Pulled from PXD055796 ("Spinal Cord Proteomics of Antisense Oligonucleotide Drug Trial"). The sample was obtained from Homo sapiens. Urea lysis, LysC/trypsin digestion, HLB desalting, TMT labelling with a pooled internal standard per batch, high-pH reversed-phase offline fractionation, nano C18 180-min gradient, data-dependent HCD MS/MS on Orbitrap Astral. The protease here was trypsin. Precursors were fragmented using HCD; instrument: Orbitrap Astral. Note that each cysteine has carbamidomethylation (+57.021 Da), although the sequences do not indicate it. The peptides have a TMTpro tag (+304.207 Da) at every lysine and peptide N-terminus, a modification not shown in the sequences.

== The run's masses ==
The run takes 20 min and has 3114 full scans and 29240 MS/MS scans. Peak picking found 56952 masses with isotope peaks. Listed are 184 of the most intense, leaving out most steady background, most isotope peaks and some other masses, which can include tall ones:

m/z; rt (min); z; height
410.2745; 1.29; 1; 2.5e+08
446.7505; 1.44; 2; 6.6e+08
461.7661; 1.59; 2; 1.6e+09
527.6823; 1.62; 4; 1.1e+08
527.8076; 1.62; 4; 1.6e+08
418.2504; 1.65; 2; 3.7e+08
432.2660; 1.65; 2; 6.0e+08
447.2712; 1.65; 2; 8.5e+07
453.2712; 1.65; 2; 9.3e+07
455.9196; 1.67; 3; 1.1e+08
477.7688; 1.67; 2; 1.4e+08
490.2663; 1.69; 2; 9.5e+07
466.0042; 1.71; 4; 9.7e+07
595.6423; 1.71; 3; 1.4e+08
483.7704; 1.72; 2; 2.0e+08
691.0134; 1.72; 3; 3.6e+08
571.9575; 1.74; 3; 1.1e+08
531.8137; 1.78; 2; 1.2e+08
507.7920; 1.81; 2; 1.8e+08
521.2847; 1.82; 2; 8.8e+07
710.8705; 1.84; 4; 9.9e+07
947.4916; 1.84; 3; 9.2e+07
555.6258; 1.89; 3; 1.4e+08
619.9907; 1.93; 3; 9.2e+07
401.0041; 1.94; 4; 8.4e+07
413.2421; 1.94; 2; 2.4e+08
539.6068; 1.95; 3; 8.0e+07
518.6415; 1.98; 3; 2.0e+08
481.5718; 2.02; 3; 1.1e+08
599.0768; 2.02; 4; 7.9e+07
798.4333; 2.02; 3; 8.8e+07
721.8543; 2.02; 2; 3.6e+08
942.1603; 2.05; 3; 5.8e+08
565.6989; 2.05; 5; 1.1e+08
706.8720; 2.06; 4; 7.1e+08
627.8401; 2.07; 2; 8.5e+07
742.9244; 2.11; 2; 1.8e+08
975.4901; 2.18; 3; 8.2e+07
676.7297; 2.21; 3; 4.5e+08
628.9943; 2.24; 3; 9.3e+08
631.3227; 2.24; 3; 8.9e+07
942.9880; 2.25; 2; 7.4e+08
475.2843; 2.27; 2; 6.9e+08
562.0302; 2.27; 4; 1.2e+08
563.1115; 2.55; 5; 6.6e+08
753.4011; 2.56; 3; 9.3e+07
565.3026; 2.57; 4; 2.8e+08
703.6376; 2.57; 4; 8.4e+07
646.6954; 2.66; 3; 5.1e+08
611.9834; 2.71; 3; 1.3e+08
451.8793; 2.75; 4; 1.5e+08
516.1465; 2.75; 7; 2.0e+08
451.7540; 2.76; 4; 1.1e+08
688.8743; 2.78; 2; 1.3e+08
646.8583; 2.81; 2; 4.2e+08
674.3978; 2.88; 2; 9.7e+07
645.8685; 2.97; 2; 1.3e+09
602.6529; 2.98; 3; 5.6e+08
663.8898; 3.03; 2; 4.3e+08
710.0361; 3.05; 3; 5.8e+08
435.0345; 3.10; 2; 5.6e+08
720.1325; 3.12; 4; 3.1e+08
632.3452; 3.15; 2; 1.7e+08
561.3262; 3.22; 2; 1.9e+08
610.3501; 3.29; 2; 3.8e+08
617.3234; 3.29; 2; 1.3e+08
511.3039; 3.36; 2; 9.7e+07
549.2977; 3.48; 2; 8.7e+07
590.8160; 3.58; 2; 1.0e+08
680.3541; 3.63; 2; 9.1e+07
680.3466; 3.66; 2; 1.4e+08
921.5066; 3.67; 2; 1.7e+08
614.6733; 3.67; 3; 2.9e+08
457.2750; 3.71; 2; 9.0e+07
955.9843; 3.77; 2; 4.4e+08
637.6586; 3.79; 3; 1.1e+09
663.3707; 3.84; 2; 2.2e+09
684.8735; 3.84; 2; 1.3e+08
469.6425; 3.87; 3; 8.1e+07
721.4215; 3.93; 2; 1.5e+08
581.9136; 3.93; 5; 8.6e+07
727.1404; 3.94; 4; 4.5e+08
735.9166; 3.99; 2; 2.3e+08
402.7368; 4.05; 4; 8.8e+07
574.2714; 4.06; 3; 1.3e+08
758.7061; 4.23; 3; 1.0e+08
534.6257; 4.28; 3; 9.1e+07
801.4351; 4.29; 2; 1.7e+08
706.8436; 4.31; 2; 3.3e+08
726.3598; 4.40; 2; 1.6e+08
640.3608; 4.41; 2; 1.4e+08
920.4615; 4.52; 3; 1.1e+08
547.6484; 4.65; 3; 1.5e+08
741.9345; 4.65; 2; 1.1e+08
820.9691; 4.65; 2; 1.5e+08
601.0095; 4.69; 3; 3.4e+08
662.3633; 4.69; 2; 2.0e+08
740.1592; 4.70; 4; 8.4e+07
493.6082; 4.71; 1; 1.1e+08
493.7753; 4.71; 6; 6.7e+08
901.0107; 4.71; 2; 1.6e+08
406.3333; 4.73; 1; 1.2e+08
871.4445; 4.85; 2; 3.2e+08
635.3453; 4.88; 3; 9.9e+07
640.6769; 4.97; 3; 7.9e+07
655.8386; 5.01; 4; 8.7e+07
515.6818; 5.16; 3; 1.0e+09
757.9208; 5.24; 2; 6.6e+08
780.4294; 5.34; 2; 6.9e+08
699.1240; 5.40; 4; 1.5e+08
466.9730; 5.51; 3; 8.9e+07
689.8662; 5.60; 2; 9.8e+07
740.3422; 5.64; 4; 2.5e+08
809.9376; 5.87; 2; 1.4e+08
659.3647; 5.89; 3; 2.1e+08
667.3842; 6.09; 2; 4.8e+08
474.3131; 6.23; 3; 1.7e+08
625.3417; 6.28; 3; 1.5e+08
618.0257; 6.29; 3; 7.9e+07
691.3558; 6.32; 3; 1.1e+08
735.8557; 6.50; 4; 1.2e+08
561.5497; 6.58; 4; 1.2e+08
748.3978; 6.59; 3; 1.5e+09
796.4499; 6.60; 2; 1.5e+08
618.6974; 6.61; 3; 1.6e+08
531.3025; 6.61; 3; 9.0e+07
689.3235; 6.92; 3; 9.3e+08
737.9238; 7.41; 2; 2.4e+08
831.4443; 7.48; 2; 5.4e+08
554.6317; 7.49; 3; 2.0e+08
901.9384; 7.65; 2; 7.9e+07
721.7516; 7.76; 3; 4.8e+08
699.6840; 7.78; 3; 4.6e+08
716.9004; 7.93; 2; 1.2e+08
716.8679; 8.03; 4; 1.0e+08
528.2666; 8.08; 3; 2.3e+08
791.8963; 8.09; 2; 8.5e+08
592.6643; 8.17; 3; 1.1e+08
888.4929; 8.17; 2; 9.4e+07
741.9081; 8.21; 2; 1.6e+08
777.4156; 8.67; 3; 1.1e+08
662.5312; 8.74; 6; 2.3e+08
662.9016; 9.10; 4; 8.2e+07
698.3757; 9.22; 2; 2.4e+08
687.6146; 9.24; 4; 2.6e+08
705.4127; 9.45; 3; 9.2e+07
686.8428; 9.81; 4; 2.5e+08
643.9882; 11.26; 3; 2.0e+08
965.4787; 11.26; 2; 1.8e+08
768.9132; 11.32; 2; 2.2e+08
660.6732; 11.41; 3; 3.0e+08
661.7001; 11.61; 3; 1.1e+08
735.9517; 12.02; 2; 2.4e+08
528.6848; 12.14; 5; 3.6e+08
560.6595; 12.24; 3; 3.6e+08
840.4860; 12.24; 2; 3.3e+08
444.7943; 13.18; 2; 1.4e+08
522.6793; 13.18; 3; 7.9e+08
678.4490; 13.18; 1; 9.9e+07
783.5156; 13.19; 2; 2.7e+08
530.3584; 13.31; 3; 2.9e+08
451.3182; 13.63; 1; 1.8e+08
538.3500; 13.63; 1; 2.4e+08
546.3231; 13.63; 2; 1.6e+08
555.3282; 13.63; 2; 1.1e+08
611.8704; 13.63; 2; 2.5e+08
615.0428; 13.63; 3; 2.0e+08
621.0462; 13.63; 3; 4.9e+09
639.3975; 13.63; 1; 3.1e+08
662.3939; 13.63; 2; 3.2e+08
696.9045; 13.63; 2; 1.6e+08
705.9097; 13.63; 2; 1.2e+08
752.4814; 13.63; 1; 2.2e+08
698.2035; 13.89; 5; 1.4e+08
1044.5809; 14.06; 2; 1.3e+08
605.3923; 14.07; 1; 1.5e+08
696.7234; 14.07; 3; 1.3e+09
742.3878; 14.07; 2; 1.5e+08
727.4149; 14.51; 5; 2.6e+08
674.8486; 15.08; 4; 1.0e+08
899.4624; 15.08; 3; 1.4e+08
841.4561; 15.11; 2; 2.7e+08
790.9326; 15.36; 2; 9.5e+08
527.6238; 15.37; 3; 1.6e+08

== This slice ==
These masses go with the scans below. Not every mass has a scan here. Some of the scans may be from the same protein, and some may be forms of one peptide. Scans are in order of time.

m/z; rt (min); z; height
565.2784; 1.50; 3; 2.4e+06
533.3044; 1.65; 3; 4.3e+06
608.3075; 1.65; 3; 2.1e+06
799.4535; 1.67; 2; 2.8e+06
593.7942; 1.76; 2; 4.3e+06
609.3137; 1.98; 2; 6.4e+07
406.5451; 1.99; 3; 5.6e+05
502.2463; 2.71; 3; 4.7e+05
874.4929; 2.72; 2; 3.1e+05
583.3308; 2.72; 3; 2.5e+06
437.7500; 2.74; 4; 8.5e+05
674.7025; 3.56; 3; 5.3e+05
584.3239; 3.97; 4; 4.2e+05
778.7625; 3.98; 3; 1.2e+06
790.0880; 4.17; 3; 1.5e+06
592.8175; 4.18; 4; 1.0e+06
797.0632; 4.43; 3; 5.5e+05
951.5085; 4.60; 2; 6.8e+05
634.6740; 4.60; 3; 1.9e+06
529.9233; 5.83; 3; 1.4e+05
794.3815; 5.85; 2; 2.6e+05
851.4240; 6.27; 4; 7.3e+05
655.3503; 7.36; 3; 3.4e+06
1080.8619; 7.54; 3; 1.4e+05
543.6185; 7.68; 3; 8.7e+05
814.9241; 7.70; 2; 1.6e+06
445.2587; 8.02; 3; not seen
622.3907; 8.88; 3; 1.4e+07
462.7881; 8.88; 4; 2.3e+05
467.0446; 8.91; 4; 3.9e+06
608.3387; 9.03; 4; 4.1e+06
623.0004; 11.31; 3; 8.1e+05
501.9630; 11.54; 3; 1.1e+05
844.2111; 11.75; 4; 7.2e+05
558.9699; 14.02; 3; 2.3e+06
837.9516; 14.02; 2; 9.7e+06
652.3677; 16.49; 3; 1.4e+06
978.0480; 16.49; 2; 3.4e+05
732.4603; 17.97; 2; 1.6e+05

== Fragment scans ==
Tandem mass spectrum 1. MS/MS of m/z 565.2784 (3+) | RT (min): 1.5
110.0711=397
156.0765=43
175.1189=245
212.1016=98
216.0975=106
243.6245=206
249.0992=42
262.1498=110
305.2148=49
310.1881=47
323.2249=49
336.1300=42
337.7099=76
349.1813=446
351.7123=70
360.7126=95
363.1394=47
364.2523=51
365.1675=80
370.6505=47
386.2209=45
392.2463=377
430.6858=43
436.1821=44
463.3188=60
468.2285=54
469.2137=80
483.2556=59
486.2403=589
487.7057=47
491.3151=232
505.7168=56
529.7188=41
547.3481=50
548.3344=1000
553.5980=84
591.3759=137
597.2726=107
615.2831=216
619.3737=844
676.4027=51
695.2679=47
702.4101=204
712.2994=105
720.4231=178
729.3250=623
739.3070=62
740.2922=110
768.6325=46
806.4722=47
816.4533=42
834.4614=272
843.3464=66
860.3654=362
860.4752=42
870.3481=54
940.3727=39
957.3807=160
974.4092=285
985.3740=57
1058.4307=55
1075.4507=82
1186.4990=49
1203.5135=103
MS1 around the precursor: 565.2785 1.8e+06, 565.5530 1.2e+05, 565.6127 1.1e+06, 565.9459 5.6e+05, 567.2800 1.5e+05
Rank 1: SVGATNMNEHSSR
Estimated probability: 99%
Annotated peaks:
imm(H) 110.0711
y1+ 175.1189
TN internal 216.0975
y4++ 243.6245
y2+ 262.1498
tag ion 305.2148
y3+ 349.1813
a1+ 364.2523
y6++ 365.1675
b1+ 392.2463
y7++ 430.6858
a2+ 463.3188
y4-H2O+ 468.2285
y4-NH3+ 469.2137
y4+ 486.2403
y8++ 487.7057
b2+ 491.3151
y9-NH3++ 529.7188
b3+ 548.3344
a4+ 591.3759
y5-H2O+ 597.2726
y5+ 615.2831
b4+ 619.3737
b5-H2O+ 702.4101
y6-NH3+ 712.2994
b5+ 720.4231
y6+ 729.3250
a6+ 806.4722
b6-H2O+ 816.4533
b6+ 834.4614
y7-NH3+ 843.3464
y7+ 860.3654
y8-NH3+ 957.3807
y8+ 974.4092
y9-NH3+ 1058.4307
y9+ 1075.4507
y11-NH3+ 1186.4990
y11+ 1203.5135

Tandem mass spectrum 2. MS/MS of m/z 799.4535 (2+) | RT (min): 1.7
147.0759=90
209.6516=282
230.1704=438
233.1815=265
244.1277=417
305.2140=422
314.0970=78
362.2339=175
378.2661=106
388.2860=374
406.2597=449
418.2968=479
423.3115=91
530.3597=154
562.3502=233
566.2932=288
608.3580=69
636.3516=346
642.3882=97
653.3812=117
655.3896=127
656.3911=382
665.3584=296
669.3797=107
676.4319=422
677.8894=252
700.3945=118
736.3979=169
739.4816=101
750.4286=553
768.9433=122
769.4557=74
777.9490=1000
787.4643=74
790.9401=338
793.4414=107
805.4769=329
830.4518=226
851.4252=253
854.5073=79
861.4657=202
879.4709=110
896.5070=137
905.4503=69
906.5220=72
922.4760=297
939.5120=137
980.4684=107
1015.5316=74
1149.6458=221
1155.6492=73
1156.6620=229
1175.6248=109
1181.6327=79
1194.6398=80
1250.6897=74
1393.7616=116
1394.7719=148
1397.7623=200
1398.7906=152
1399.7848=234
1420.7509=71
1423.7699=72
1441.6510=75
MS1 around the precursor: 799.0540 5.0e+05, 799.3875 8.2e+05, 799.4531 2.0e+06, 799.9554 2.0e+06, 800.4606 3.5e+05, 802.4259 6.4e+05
Rank 1: TTER(cit)EKPQ
Estimated probability: 90%
Annotated peaks:
y1+ 147.0759
y2+ 244.1277
tag ion 305.2140
a1+ 378.2661
b1+ 406.2597
a3+ 608.3580
b3+ 636.3516
b6-NH3++ 669.3797
y3+ 676.4319
b6++ 677.8894
y4-H2O+ 787.4643
prec-NH3++ 790.9401
b4+ 793.4414
y4+ 805.4769
b5-NH3+ 905.4503
b5+ 922.4760
y7-NH3+ 1175.6248

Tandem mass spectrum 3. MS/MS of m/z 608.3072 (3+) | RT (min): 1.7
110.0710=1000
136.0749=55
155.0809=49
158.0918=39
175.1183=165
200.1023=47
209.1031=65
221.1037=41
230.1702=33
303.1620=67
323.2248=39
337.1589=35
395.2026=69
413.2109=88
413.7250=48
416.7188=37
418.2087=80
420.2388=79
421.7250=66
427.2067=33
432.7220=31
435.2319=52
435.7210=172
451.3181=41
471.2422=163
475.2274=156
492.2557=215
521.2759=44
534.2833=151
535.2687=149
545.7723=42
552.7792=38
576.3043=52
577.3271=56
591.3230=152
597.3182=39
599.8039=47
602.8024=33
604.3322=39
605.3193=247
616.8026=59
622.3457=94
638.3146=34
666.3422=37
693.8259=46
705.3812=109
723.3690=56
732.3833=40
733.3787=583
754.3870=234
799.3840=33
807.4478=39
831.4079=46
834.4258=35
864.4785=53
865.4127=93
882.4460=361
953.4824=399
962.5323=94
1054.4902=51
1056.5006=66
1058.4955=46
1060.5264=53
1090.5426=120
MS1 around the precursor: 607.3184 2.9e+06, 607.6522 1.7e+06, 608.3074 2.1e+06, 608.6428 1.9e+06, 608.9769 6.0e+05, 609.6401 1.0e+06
Rank 1: DGGAQHAQYVGPYR
Estimated probability: 99%
Annotated peaks:
imm(H) 110.0710
imm(Y) 136.0749
GP internal 155.0809
y1-NH3+ 158.0918
y1+ 175.1183
AQ internal 200.1023
HA internal 209.1031
AQH internal 337.1589
y3-NH3+ 418.2087
b1+ 420.2388
b6-NH3++ 427.2067
y3+ 435.2319
b6++ 435.7210
b7++ 471.2422
y4-NH3+ 475.2274
y4+ 492.2557
b3+ 534.2833
b8++ 535.2687
y9++ 545.7723
a4+ 577.3271
y5+ 591.3230
b4+ 605.3193
b9++ 616.8026
b10++ 666.3422
y13-NH3++ 693.8259
a5+ 705.3812
b5+ 733.3787
y6+ 754.3870
y7-NH3+ 865.4127
y7+ 882.4460
y8+ 953.4824
y9+ 1090.5426

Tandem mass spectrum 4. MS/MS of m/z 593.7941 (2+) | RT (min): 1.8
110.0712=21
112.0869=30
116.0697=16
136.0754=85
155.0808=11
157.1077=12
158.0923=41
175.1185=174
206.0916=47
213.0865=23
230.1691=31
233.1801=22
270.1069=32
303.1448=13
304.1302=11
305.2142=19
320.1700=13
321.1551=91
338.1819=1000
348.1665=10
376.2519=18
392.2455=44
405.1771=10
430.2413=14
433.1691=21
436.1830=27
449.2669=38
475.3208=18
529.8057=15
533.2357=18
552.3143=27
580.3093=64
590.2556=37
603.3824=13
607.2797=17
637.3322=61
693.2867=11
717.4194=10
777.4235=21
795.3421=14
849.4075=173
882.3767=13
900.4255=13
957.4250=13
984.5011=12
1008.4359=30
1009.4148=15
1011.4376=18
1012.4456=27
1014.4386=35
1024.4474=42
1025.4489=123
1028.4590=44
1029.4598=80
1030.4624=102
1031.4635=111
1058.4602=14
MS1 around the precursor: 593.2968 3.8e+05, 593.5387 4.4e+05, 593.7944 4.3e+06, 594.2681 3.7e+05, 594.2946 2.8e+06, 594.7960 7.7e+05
Rank 1: SGMGPDYR
Estimated probability: 99%
Annotated peaks:
imm(R-NH3) 112.0869
imm(Y) 136.0754
GP internal 155.0808
y1-H2O+ 157.1077
y1-NH3+ 158.0923
y1+ 175.1185
PD internal 213.0865
GPD internal 270.1069
tag ion 305.2142
y2-H2O+ 320.1700
y2-NH3+ 321.1551
y2+ 338.1819
b1+ 392.2455
GPDY internal 433.1691
y3-NH3+ 436.1830
b2+ 449.2669
y4-NH3+ 533.2357
a3+ 552.3143
b3+ 580.3093
y5-NH3+ 590.2556
y5+ 607.2797
b4+ 637.3322
y7+ 795.3421
b6+ 849.4075

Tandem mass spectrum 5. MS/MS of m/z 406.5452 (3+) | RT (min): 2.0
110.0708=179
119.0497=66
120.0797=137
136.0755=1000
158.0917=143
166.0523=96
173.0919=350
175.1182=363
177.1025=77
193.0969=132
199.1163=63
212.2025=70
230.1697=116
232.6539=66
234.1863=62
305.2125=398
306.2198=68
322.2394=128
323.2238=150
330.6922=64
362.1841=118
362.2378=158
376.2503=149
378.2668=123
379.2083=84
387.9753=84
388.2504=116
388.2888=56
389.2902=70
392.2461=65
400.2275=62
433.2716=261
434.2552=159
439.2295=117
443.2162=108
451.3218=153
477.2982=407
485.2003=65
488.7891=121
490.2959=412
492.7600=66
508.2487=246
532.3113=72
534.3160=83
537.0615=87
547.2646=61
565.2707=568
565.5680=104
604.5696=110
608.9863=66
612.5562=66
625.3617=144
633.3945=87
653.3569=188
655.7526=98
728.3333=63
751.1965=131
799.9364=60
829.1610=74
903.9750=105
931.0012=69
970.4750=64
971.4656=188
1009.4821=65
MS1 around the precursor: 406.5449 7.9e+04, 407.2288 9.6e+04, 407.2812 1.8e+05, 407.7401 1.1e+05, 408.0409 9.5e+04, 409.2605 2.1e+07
Rank 1: QGYGEGFR
Estimated probability: 99%
Annotated peaks:
imm(F) 120.0797
imm(Y) 136.0755
y1-NH3+ 158.0917
y1+ 175.1182
tag ion 305.2125
y3-NH3+ 362.1841
y3+ 379.2083
b1+ 433.2716
b2+ 490.2959
y4+ 508.2487
y5-H2O+ 547.2646
y5+ 565.2707
a3+ 625.3617
b3+ 653.3569
y6+ 728.3333

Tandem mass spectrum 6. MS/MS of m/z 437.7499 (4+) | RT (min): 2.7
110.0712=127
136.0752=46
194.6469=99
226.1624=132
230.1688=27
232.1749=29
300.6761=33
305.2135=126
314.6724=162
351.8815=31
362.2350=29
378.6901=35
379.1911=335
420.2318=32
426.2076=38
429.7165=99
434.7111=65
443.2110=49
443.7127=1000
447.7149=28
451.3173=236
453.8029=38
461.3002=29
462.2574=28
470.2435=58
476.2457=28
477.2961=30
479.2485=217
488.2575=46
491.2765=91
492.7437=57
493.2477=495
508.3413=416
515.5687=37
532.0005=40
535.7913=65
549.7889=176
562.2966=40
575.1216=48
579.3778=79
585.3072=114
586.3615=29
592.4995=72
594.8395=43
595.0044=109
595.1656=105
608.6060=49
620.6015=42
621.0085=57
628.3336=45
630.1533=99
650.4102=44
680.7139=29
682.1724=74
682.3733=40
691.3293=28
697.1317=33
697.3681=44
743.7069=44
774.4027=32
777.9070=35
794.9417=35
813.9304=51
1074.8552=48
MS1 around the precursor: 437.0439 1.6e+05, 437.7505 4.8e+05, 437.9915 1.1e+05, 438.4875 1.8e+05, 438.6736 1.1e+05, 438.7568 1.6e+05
Rank 1: AN(deam)HEEVLAAGK
Estimated probability: 98%
Annotated peaks:
imm(H) 110.0712
y1++ 226.1624
tag ion 305.2135
b3++ 314.6724
b4++ 379.1911
b5-H2O++ 434.7111
b5++ 443.7127
y1+ 451.3173
b2+ 491.2765
b6++ 493.2477
y2+ 508.3413
b7++ 549.7889
y3+ 579.3778
b8++ 585.3072
b3+ 628.3336
y4+ 650.4102

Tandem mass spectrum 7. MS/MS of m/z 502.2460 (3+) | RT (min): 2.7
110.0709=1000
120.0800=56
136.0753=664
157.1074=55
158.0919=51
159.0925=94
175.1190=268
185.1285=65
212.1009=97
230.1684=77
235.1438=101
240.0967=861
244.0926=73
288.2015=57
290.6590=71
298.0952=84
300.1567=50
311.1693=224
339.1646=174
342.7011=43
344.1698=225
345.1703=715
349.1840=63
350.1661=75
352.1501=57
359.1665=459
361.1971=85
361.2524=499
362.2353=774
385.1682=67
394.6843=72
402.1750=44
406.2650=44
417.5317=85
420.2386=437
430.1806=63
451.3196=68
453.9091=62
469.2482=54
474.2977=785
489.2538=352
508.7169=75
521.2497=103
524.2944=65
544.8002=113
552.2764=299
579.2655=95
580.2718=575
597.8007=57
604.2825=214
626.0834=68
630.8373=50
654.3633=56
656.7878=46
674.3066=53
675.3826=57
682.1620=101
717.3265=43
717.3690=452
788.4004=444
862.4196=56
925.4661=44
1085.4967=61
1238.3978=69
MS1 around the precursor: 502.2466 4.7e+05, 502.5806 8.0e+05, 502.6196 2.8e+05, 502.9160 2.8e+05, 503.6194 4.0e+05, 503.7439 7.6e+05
Rank 1: DCHALDQWR
Estimated probability: 99%
Annotated peaks:
imm(H) 110.0709
y1-H2O+ 157.1074
y1-NH3+ 158.0919
imm(W) 159.0925
y1+ 175.1190
AL internal 185.1285
DQ internal 244.0926
CH internal 298.0952
ALD internal 300.1567
y2-NH3+ 344.1698
b3-H2O++ 350.1661
b3++ 359.1665
y2+ 361.1971
b4++ 394.6843
b1+ 420.2386
y3+ 489.2538
a2+ 552.2764
b2+ 580.2718
y4+ 604.2825
b3+ 717.3265
y5+ 717.3690
y6+ 788.4004
y7+ 925.4661
y8+ 1085.4967

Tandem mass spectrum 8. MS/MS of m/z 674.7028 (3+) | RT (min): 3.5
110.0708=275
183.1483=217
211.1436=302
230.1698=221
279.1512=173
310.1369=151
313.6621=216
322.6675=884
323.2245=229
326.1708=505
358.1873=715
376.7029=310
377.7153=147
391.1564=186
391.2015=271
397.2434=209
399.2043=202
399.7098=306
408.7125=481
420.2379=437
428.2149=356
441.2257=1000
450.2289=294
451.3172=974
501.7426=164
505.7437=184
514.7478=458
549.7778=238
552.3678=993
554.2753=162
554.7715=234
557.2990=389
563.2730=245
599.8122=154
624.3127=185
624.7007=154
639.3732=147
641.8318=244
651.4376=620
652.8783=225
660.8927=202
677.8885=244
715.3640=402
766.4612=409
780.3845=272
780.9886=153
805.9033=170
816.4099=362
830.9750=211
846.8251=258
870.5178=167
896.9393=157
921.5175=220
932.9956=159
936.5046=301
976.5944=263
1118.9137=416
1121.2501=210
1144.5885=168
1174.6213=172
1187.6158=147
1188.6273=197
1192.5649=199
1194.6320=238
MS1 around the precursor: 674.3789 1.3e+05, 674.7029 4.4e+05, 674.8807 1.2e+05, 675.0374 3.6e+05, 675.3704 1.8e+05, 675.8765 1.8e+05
Rank 1: DHSATTEPLDVTK
Estimated probability: 99%
Annotated peaks:
imm(H) 110.0708
PL-CO internal 183.1483
PL internal 211.1436
b2++ 279.1512
b3-H2O++ 313.6621
b3++ 322.6675
PLD internal 326.1708
b4++ 358.1873
b5-H2O++ 399.7098
b5++ 408.7125
b1+ 420.2379
b6-H2O++ 450.2289
y1+ 451.3172
b7-H2O++ 514.7478
y2+ 552.3678
b2+ 557.2990
b8-H2O++ 563.2730
y3+ 651.4376
b4+ 715.3640
y4+ 766.4612
b5+ 816.4099
y6+ 976.5944

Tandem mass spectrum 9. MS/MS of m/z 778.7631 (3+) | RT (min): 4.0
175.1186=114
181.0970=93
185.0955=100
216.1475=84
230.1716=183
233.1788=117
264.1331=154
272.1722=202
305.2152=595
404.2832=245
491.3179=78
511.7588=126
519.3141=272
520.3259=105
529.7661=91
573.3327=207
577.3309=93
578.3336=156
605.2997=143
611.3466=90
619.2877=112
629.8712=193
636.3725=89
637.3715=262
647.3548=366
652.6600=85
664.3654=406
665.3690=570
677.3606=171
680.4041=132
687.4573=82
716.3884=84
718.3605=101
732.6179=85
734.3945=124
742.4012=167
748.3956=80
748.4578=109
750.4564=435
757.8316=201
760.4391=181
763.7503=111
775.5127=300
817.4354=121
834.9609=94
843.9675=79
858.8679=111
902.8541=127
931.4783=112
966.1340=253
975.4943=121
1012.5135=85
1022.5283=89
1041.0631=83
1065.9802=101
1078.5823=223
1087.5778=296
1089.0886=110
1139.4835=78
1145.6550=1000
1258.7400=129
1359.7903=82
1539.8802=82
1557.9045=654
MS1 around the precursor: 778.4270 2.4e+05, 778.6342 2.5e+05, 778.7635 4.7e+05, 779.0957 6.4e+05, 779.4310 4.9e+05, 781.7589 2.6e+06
Rank 1: VDEEPTTLPSGEAKPR
Estimated probability: 99%
Annotated peaks:
y1+ 175.1186
y2+ 272.1722
tag ion 305.2152
b1+ 404.2832
a2+ 491.3179
b2+ 519.3141
y8++ 573.3327
y9++ 629.8712
y10++ 680.4041
y3-NH3+ 687.4573
y4+ 775.5127
y13-H2O++ 834.9609
y13++ 843.9675
b6+ 975.4943
y8+ 1145.6550
y9+ 1258.7400
y10+ 1359.7903
y12-H2O+ 1539.8802
y12+ 1557.9045

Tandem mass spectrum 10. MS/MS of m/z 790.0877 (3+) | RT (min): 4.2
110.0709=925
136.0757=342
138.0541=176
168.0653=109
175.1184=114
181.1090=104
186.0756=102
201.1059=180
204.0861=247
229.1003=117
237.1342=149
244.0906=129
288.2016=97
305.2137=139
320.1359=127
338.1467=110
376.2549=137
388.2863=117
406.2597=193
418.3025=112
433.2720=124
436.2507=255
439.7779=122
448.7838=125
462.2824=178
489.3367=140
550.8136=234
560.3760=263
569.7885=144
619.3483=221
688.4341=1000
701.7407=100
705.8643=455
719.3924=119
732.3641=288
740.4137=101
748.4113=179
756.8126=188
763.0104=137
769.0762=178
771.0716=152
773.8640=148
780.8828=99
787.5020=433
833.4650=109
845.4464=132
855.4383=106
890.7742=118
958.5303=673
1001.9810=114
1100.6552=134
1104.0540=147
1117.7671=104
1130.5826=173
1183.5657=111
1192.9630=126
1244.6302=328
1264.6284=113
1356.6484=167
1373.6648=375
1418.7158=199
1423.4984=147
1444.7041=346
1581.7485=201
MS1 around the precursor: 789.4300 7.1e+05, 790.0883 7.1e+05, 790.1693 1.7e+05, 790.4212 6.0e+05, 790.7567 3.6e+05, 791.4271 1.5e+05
Rank 1: AIAQVHAENGDIIAQEQTR
Estimated probability: 99%
Annotated peaks:
imm(H) 110.0709
y1+ 175.1184
VH internal 237.1342
EN internal 244.0906
tag ion 305.2137
HAE-H2O internal 320.1359
HAE internal 338.1467
b1+ 376.2549
b2+ 489.3367
b3+ 560.3760
b4+ 688.4341
b11++ 705.8643
y6+ 732.3641
b5+ 787.5020
y7+ 845.4464
y8+ 958.5303
y10+ 1130.5826
y11+ 1244.6302
y12-NH3+ 1356.6484
y12+ 1373.6648
y13+ 1444.7041
y14+ 1581.7485

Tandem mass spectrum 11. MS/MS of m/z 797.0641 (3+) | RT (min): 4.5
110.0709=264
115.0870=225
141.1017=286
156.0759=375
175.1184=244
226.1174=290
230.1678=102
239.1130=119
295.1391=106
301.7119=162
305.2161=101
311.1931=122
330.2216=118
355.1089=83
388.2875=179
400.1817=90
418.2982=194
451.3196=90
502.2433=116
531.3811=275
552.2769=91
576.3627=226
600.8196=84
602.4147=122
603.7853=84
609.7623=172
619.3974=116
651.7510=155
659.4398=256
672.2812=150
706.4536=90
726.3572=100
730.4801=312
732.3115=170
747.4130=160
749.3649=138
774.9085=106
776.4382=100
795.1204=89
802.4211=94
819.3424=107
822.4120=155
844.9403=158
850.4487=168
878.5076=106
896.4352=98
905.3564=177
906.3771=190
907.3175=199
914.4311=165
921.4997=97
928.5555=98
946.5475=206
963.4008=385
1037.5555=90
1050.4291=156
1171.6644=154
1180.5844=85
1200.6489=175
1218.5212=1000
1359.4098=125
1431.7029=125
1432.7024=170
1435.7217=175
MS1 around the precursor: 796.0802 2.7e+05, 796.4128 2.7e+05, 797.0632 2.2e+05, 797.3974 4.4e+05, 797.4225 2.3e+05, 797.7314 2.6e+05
Rank 1: LIAGAESPQPASGSSPSEEDR
Estimated probability: 99%
Annotated peaks:
y1+ 175.1184
tag ion 305.2161
PASGS internal 400.1817
b1+ 418.2982
b2+ 531.3811
b3+ 602.4147
y12++ 609.7623
b4+ 659.4398
b5+ 730.4801
y6+ 732.3115
y7+ 819.3424
y8+ 906.3771
b7+ 946.5475
y9+ 963.4008
y10+ 1050.4291
b9+ 1171.6644
y12+ 1218.5212

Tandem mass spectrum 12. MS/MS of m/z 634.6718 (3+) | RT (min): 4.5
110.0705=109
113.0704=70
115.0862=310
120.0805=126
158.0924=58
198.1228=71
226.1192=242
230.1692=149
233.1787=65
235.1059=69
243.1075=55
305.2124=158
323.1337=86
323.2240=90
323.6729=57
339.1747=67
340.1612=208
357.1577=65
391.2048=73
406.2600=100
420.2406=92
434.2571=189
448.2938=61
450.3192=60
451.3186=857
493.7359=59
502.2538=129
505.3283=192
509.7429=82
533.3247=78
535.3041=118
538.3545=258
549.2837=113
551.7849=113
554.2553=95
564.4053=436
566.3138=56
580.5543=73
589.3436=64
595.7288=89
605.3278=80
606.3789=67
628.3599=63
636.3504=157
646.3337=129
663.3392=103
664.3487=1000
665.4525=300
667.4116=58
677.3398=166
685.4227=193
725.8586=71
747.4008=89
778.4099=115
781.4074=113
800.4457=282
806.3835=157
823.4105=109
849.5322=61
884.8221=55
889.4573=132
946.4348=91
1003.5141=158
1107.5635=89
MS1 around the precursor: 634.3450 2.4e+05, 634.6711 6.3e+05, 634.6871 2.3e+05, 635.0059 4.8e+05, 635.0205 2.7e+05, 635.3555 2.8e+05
Rank 1: ETEPQNVDFSK
Estimated probability: 99%
Annotated peaks:
imm(F) 120.0805
PQ-CO internal 198.1228
PQ internal 226.1192
FS internal 235.1059
QN internal 243.1075
tag ion 305.2124
PQN internal 340.1612
a1+ 406.2600
b1+ 434.2571
y1+ 451.3186
b2+ 535.3041
y2+ 538.3545
PQNVD internal 554.2553
a3+ 636.3504
b3-H2O+ 646.3337
b3+ 664.3487
y3-H2O+ 667.4116
y3+ 685.4227
y4+ 800.4457
b5+ 889.4573
b6+ 1003.5141

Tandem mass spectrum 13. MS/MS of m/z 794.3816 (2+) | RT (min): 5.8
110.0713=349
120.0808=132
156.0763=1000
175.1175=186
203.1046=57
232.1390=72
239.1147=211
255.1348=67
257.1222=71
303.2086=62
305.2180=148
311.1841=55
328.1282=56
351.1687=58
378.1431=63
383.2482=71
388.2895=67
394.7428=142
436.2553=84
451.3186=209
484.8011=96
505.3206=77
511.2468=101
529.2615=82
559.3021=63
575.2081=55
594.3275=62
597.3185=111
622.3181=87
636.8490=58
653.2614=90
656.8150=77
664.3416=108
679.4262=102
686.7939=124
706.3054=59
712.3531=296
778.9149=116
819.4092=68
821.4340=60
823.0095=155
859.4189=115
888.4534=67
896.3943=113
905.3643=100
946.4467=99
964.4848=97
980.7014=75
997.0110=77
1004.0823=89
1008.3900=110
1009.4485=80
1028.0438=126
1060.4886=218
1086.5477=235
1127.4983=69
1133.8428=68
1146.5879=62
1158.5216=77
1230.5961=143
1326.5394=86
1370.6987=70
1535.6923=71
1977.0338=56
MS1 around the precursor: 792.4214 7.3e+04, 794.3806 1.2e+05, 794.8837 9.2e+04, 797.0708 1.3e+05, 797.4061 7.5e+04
Rank 1: YEDFSNLGTTH
Estimated probability: 99%
Annotated peaks:
imm(H) 110.0713
imm(F) 120.0808
y1+ 156.0763
y2-H2O+ 239.1147
y2+ 257.1222
b2+ 597.3185
b3+ 712.3531
b4+ 859.4189
b5+ 946.4467
b6+ 1060.4886
b8+ 1230.5961

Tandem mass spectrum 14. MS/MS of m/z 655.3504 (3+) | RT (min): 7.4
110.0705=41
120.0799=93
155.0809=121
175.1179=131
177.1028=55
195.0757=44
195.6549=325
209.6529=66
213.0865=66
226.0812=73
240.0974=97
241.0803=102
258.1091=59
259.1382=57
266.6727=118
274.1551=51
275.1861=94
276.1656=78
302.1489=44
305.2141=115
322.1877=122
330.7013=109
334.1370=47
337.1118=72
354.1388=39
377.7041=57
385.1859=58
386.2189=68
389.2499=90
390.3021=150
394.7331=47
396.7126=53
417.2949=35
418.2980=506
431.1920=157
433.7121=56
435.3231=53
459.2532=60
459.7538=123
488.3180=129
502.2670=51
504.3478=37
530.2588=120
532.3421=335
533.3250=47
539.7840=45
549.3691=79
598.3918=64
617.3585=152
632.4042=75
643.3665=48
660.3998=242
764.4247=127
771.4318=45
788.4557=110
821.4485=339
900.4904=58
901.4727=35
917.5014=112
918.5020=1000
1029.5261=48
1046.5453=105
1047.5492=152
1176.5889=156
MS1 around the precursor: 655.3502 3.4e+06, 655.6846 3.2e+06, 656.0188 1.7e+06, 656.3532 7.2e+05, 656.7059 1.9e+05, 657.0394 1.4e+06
Rank 1: INQQEEPGFEVITR
Estimated probability: 99%
Annotated peaks:
imm(F) 120.0799
PG internal 155.0809
y1+ 175.1179
QE-H2O internal 240.0974
QE internal 258.1091
y2-NH3+ 259.1382
y2+ 276.1656
PGF internal 302.1489
tag ion 305.2141
GFE internal 334.1370
y3+ 389.2499
a1+ 390.3021
b1+ 418.2980
EPGF internal 431.1920
y8++ 459.7538
y4+ 488.3180
a2+ 504.3478
PGFEV internal 530.2588
b2+ 532.3421
y5+ 617.3585
a3+ 632.4042
b3-NH3+ 643.3665
b3+ 660.3998
y6+ 764.4247
b4-NH3+ 771.4318
b4+ 788.4557
y7+ 821.4485
y8-NH3+ 901.4727
b5+ 917.5014
y8+ 918.5020
b6-NH3+ 1029.5261
b6+ 1046.5453
y9+ 1047.5492
y10+ 1176.5889

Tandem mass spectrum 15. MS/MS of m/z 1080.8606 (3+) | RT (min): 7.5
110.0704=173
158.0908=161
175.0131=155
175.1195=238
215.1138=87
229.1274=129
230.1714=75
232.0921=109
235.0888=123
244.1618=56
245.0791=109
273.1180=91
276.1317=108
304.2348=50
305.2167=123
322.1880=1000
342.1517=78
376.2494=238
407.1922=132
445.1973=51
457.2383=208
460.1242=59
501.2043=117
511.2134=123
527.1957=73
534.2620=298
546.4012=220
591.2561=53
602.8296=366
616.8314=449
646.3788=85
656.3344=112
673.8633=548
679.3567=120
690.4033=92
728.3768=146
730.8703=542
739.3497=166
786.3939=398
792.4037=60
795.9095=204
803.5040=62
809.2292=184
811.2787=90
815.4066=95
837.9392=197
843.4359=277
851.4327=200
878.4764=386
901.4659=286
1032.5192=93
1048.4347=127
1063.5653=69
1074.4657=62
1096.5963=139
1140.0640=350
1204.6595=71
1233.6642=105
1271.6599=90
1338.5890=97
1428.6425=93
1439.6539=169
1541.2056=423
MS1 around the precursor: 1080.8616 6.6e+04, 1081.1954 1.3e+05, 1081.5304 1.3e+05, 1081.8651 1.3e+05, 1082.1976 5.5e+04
Rank 1: GQVTLYEHNNELVTGSSYESPPPDFR
Estimated probability: 90%
Annotated peaks:
imm(H) 110.0704
y1-NH3+ 158.0908
y1+ 175.1195
GSS internal 232.0921
tag ion 305.2167
y2+ 322.1880
PPPD internal 407.1922
y4+ 534.2620
b8++ 616.8314
b9++ 673.8633
b4+ 690.4033
y6+ 728.3768
b10++ 730.8703
b11-H2O++ 786.3939
b5+ 803.5040
y7+ 815.4066
b12-NH3++ 843.4359
b13++ 901.4659
b18-H2O++ 1140.0640
y12+ 1338.5890
y13+ 1439.6539

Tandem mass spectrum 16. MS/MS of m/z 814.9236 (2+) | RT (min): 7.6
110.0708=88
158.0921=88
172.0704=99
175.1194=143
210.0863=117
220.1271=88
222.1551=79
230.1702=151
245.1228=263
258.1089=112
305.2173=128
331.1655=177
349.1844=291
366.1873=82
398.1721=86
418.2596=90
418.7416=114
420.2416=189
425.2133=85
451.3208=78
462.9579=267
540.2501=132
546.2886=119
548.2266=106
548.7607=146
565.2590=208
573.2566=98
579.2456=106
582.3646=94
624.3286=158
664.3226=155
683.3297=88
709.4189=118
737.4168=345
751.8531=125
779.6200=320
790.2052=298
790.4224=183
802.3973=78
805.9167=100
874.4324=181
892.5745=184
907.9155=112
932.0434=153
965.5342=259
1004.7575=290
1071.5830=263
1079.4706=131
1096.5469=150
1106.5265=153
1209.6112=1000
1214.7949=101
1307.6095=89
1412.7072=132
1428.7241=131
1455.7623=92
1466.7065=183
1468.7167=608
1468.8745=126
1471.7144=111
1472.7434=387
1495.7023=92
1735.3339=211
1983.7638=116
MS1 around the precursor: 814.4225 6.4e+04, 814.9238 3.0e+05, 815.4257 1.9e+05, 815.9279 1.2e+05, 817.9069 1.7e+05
Rank 1: DGFLVEVSESSR
Estimated probability: 99%
Annotated peaks:
y1-NH3+ 158.0921
y1+ 175.1194
y2-NH3+ 245.1228
tag ion 305.2173
y3+ 349.1844
b1+ 420.2416
y5-NH3+ 548.2266
y5+ 565.2590
b3+ 624.3286
y6+ 664.3226
a4+ 709.4189
b4+ 737.4168
prec-H2O++ 805.9167
y8-H2O+ 874.4324
b6+ 965.5342
y11+ 1209.6112

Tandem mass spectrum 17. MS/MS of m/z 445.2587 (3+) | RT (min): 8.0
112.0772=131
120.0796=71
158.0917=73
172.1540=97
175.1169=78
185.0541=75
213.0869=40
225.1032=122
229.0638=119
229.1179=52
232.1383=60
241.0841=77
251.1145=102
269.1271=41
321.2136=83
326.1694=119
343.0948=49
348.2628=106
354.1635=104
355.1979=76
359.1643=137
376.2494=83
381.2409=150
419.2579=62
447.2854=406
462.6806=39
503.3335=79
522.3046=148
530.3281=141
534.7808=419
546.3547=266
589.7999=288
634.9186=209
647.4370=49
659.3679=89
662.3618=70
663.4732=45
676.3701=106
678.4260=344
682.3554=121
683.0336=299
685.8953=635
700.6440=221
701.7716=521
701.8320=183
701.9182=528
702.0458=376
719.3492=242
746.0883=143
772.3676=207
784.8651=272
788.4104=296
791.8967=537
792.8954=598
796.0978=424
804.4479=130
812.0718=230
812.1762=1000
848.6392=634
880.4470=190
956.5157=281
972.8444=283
Rank 1: AAVEELLER
Estimated probability: 90%
Annotated peaks:
y1-NH3+ 158.0917
y1+ 175.1169
b1+ 376.2494
b2+ 447.2854
y4+ 530.3281
b3+ 546.3547
y5+ 659.3679
y6+ 788.4104

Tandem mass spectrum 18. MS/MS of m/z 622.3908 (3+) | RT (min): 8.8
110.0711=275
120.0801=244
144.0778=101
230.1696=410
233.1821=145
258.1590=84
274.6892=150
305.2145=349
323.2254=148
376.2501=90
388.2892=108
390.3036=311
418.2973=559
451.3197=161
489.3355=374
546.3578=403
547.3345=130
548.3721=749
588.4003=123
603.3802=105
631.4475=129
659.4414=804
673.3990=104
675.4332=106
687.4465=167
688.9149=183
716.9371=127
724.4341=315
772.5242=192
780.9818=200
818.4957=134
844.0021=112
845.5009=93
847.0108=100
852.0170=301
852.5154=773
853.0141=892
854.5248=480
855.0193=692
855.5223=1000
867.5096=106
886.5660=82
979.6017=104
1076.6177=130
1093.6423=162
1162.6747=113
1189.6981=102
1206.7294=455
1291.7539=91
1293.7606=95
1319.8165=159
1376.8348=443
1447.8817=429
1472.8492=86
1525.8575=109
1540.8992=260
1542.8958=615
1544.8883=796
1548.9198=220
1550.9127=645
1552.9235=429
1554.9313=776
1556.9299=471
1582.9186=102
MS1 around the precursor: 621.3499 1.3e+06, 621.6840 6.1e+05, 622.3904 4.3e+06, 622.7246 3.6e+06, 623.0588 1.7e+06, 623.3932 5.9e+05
Rank 1: LAGIINFQRPK
Estimated probability: 99%
Annotated peaks:
imm(F) 120.0801
y2++ 274.6892
tag ion 305.2145
a1+ 390.3036
b1+ 418.2973
y1+ 451.3197
b2+ 489.3355
b3+ 546.3578
y2+ 548.3721
a4+ 631.4475
b4+ 659.4414
y3-NH3+ 687.4465
y9++ 688.9149
y10++ 724.4341
b5+ 772.5242
b6+ 886.5660
y5+ 979.6017
y6-NH3+ 1076.6177
y6+ 1093.6423
y7-NH3+ 1189.6981
y7+ 1206.7294
y8+ 1319.8165
y9+ 1376.8348
y10+ 1447.8817

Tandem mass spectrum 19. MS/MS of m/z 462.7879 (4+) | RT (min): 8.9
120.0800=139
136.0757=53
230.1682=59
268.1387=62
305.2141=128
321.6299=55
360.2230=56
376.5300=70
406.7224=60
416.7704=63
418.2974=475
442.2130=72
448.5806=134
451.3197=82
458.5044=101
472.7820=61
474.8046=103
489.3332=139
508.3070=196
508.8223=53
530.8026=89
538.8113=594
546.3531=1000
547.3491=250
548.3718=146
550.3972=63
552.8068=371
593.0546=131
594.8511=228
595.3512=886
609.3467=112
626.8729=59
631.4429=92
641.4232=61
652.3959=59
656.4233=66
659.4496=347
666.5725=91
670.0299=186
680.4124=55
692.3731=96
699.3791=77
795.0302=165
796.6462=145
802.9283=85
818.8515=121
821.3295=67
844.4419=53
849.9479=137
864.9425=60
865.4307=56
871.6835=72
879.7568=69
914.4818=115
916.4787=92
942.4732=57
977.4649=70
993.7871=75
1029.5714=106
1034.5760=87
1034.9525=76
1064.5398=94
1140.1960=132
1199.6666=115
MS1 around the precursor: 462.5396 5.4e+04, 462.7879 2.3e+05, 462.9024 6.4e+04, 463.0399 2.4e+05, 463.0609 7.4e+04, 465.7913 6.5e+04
Compared with scan 18, this peptide measures about 17.03 Da lighter. Shared peaks include scan 18's b1+, b2+, b3+, b4+, y1+ and y2+. Moved by the same mass, divided by the ion's charge: scan 18's y9++ to 680.4124.
Rank 1: LAGIIN(-nh3)FQRPK
Estimated probability: 65%
Other contenders: LAGIINFQ(-nh3)RPK (confidence 5%)
These differ only in where the modification sits.
Annotated peaks (first sequence):
imm(F) 120.0800
tag ion 305.2141
y4++ 416.7704
b1+ 418.2974
y1+ 451.3197
b2+ 489.3332
y6++ 538.8113
b3+ 546.3531
y2+ 548.3718
y7++ 595.3512
a4+ 631.4429
b4-H2O+ 641.4232
b4+ 659.4496
y9++ 680.4124

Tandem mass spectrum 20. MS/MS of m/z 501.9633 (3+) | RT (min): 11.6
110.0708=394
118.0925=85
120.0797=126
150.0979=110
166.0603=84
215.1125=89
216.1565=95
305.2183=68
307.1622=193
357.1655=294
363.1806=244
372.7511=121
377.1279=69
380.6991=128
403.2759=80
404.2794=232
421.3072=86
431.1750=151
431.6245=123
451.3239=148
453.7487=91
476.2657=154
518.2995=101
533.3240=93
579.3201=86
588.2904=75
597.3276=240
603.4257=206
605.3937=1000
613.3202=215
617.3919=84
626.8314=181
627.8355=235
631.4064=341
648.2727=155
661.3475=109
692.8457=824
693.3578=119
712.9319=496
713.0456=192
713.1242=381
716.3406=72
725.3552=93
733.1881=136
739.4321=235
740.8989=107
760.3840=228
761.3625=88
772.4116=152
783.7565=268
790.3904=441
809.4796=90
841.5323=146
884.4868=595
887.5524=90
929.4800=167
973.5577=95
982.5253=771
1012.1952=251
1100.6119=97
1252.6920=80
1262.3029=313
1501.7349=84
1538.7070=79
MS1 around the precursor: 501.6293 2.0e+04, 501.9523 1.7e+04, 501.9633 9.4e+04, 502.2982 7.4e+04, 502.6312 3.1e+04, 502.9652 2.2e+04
Rank 1: VQVLFHIMGR
Estimated probability: 99%
Annotated peaks:
imm(H) 110.0708
imm(F) 120.0797
y2-NH3+ 215.1125
y5++ 307.1622
y3+ 363.1806
y6++ 380.6991
b1+ 404.2794
y4+ 476.2657
a3+ 603.4257
y5+ 613.3202
b3+ 631.4064
y6+ 760.3840
y9+ 1100.6119

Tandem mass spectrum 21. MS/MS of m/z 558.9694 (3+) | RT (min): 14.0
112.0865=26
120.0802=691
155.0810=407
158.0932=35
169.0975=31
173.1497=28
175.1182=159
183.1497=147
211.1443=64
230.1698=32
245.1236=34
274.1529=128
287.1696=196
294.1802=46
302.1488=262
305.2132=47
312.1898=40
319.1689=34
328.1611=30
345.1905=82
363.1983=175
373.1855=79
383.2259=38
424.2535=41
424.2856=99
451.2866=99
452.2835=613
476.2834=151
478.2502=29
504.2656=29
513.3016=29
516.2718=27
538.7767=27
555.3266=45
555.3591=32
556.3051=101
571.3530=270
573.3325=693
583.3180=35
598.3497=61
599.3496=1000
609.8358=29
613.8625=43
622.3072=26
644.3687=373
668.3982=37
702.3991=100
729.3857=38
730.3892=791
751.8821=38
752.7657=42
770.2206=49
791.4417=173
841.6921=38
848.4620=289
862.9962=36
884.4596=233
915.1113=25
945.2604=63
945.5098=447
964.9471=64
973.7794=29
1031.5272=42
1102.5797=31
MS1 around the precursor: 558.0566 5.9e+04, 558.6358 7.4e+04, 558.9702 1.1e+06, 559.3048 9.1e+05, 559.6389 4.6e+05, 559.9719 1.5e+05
Rank 1: FFMPGFAPLTSR
Estimated probability: 99%
Annotated peaks:
imm(R-NH3) 112.0865
imm(F) 120.0802
PG internal 155.0810
y1-NH3+ 158.0932
AP internal 169.0975
y1+ 175.1182
PL-CO internal 183.1497
PL internal 211.1443
y2-NH3+ 245.1236
y5++ 287.1696
PLT-H2O internal 294.1802
PGF internal 302.1488
tag ion 305.2132
PLT internal 312.1898
y3-H2O+ 345.1905
y3+ 363.1983
PGFA internal 373.1855
APLT internal 383.2259
a1+ 424.2856
b1+ 452.2835
y4+ 476.2834
y10++ 538.7767
y5-H2O+ 555.3266
y5-NH3+ 556.3051
a2+ 571.3530
y5+ 573.3325
PGFAPL internal 583.3180
b2+ 599.3496
y6+ 644.3687
a3+ 702.3991
b3+ 730.3892
y7+ 791.4417
y8+ 848.4620
b5+ 884.4596
y9+ 945.5098
b6+ 1031.5272
b7+ 1102.5797

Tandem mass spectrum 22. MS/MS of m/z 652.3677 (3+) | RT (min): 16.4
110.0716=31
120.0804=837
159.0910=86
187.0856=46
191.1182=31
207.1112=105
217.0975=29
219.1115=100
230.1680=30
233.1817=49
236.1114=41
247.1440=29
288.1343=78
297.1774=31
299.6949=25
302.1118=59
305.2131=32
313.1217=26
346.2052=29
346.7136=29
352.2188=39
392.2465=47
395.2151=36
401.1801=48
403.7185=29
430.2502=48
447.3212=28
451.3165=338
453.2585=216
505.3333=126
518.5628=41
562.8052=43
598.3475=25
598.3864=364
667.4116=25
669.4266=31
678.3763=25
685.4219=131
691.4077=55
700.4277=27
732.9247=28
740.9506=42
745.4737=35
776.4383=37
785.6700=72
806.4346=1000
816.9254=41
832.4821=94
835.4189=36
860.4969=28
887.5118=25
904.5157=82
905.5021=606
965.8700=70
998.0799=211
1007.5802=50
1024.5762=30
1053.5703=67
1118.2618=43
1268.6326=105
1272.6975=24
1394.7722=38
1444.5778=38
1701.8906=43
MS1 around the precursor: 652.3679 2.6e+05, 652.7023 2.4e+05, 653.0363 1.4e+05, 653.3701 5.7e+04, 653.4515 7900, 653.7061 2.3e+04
Rank 1: SLWDVFAFSFK
Estimated probability: 99%
Annotated peaks:
imm(F) 120.0804
imm(W) 159.0910
FA-CO internal 191.1182
FA internal 219.1115
VF internal 247.1440
y2++ 299.6949
WD internal 302.1118
tag ion 305.2131
b1+ 392.2465
WDV internal 401.1801
y1+ 451.3165
b2+ 505.3333
y2+ 598.3864
y3-H2O+ 667.4116
y3+ 685.4219
b3+ 691.4077
b4+ 806.4346
y4+ 832.4821
b5-H2O+ 887.5118
b5+ 905.5021

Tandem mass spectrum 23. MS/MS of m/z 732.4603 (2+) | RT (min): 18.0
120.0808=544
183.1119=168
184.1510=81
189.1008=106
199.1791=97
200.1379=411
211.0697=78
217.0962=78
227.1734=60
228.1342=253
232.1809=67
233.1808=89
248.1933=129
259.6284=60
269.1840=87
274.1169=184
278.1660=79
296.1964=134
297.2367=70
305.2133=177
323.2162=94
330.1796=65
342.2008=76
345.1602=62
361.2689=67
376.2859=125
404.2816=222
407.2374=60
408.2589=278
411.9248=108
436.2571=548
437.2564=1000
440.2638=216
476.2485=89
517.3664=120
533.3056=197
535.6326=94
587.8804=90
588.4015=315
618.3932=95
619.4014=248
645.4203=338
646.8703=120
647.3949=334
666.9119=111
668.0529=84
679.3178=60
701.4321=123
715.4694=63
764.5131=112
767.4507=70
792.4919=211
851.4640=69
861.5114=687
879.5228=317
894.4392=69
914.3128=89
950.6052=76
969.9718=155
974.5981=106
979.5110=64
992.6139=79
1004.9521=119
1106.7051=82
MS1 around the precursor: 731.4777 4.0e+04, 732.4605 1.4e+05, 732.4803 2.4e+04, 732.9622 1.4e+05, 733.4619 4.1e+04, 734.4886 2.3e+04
Rank 1: VIAGFSLLNLL
Estimated probability: 99%
Annotated peaks:
imm(F) 120.0808
y2-H2O+ 227.1734
tag ion 305.2133
y3-NH3+ 342.2008
a1+ 376.2859
b1+ 404.2816
b2+ 517.3664
b3+ 588.4015
b4+ 645.4203
b5+ 792.4919
b6-H2O+ 861.5114
b6+ 879.5228
b7-H2O+ 974.5981
b7+ 992.6139

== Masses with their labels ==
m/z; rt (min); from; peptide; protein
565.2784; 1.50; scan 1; SVGATNMNEHSSR; KIF3B (or a close relative)
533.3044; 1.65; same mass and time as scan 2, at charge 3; TTER(cit)EKPQ; SIRT2
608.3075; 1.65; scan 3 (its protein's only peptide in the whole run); DGGAQHAQYVGPYR; BRSK2 (rests on one peptide)
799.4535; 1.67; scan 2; TTER(cit)EKPQ; SIRT2
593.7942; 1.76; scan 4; SGMGPDYR; PSMA2
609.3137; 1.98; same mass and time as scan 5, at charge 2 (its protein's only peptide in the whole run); QGYGEGFR; SAR1A (or a close relative) (rests on one peptide)
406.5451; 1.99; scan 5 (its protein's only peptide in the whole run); QGYGEGFR; SAR1A (or a close relative) (rests on one peptide)
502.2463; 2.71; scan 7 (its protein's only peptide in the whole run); DCHALDQWR; ARAP2 (rests on one peptide)
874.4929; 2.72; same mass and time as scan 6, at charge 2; AN(deam)HEEVLAAGK; PNP
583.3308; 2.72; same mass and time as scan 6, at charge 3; AN(deam)HEEVLAAGK; PNP
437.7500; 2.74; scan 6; AN(deam)HEEVLAAGK; PNP
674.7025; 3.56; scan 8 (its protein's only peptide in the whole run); DHSATTEPLDVTK; TTBK2 (rests on one peptide)
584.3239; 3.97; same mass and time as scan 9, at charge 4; VDEEPTTLPSGEAKPR; WASHC2A (or a close relative)
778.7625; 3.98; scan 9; VDEEPTTLPSGEAKPR; WASHC2A (or a close relative)
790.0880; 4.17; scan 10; AIAQVHAENGDIIAQEQTR; DPYSL3
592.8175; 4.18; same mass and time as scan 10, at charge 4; AIAQVHAENGDIIAQEQTR; DPYSL3
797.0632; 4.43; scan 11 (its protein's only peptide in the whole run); LIAGAESPQPASGSSPSEEDR; PRKCE (rests on one peptide)
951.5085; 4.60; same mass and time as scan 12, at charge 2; ETEPQNVDFSK; PLEKHA5
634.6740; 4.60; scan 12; ETEPQNVDFSK; PLEKHA5
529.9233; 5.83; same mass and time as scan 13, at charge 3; YEDFSNLGTTH; UQCRC2
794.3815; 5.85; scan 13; YEDFSNLGTTH; UQCRC2
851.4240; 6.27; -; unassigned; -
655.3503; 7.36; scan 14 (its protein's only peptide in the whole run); INQQEEPGFEVITR; TBC1D15 (rests on one peptide)
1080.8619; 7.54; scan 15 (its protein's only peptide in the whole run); GQVTLYEHNNELVTGSSYESPPPDFR; AAAS (rests on one peptide)
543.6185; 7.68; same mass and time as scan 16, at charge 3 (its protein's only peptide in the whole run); DGFLVEVSESSR; ABR (rests on one peptide)
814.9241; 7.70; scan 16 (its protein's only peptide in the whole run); DGFLVEVSESSR; ABR (rests on one peptide)
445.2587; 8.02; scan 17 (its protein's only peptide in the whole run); AAVEELLER; TBCC (rests on one peptide)
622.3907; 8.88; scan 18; LAGIINFQRPK; PSMD12
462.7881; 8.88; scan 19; LAGIIN(-nh3)FQRPK (uncertain); PSMD12, if the peptide is right
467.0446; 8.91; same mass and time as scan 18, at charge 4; LAGIINFQRPK; PSMD12
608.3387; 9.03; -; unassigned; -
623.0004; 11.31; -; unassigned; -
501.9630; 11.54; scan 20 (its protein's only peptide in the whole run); VQVLFHIMGR; TMEM132C (or a close relative) (rests on one peptide)
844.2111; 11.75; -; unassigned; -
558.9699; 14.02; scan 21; FFMPGFAPLTSR; TUBB4A (or a close relative)
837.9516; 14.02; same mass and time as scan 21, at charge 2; FFMPGFAPLTSR; TUBB4A (or a close relative)
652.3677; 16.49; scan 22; SLWDVFAFSFK; CNTNAP1
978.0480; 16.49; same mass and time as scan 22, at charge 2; SLWDVFAFSFK; CNTNAP1
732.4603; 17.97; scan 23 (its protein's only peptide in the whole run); VIAGFSLLNLL; VAT1L (rests on one peptide)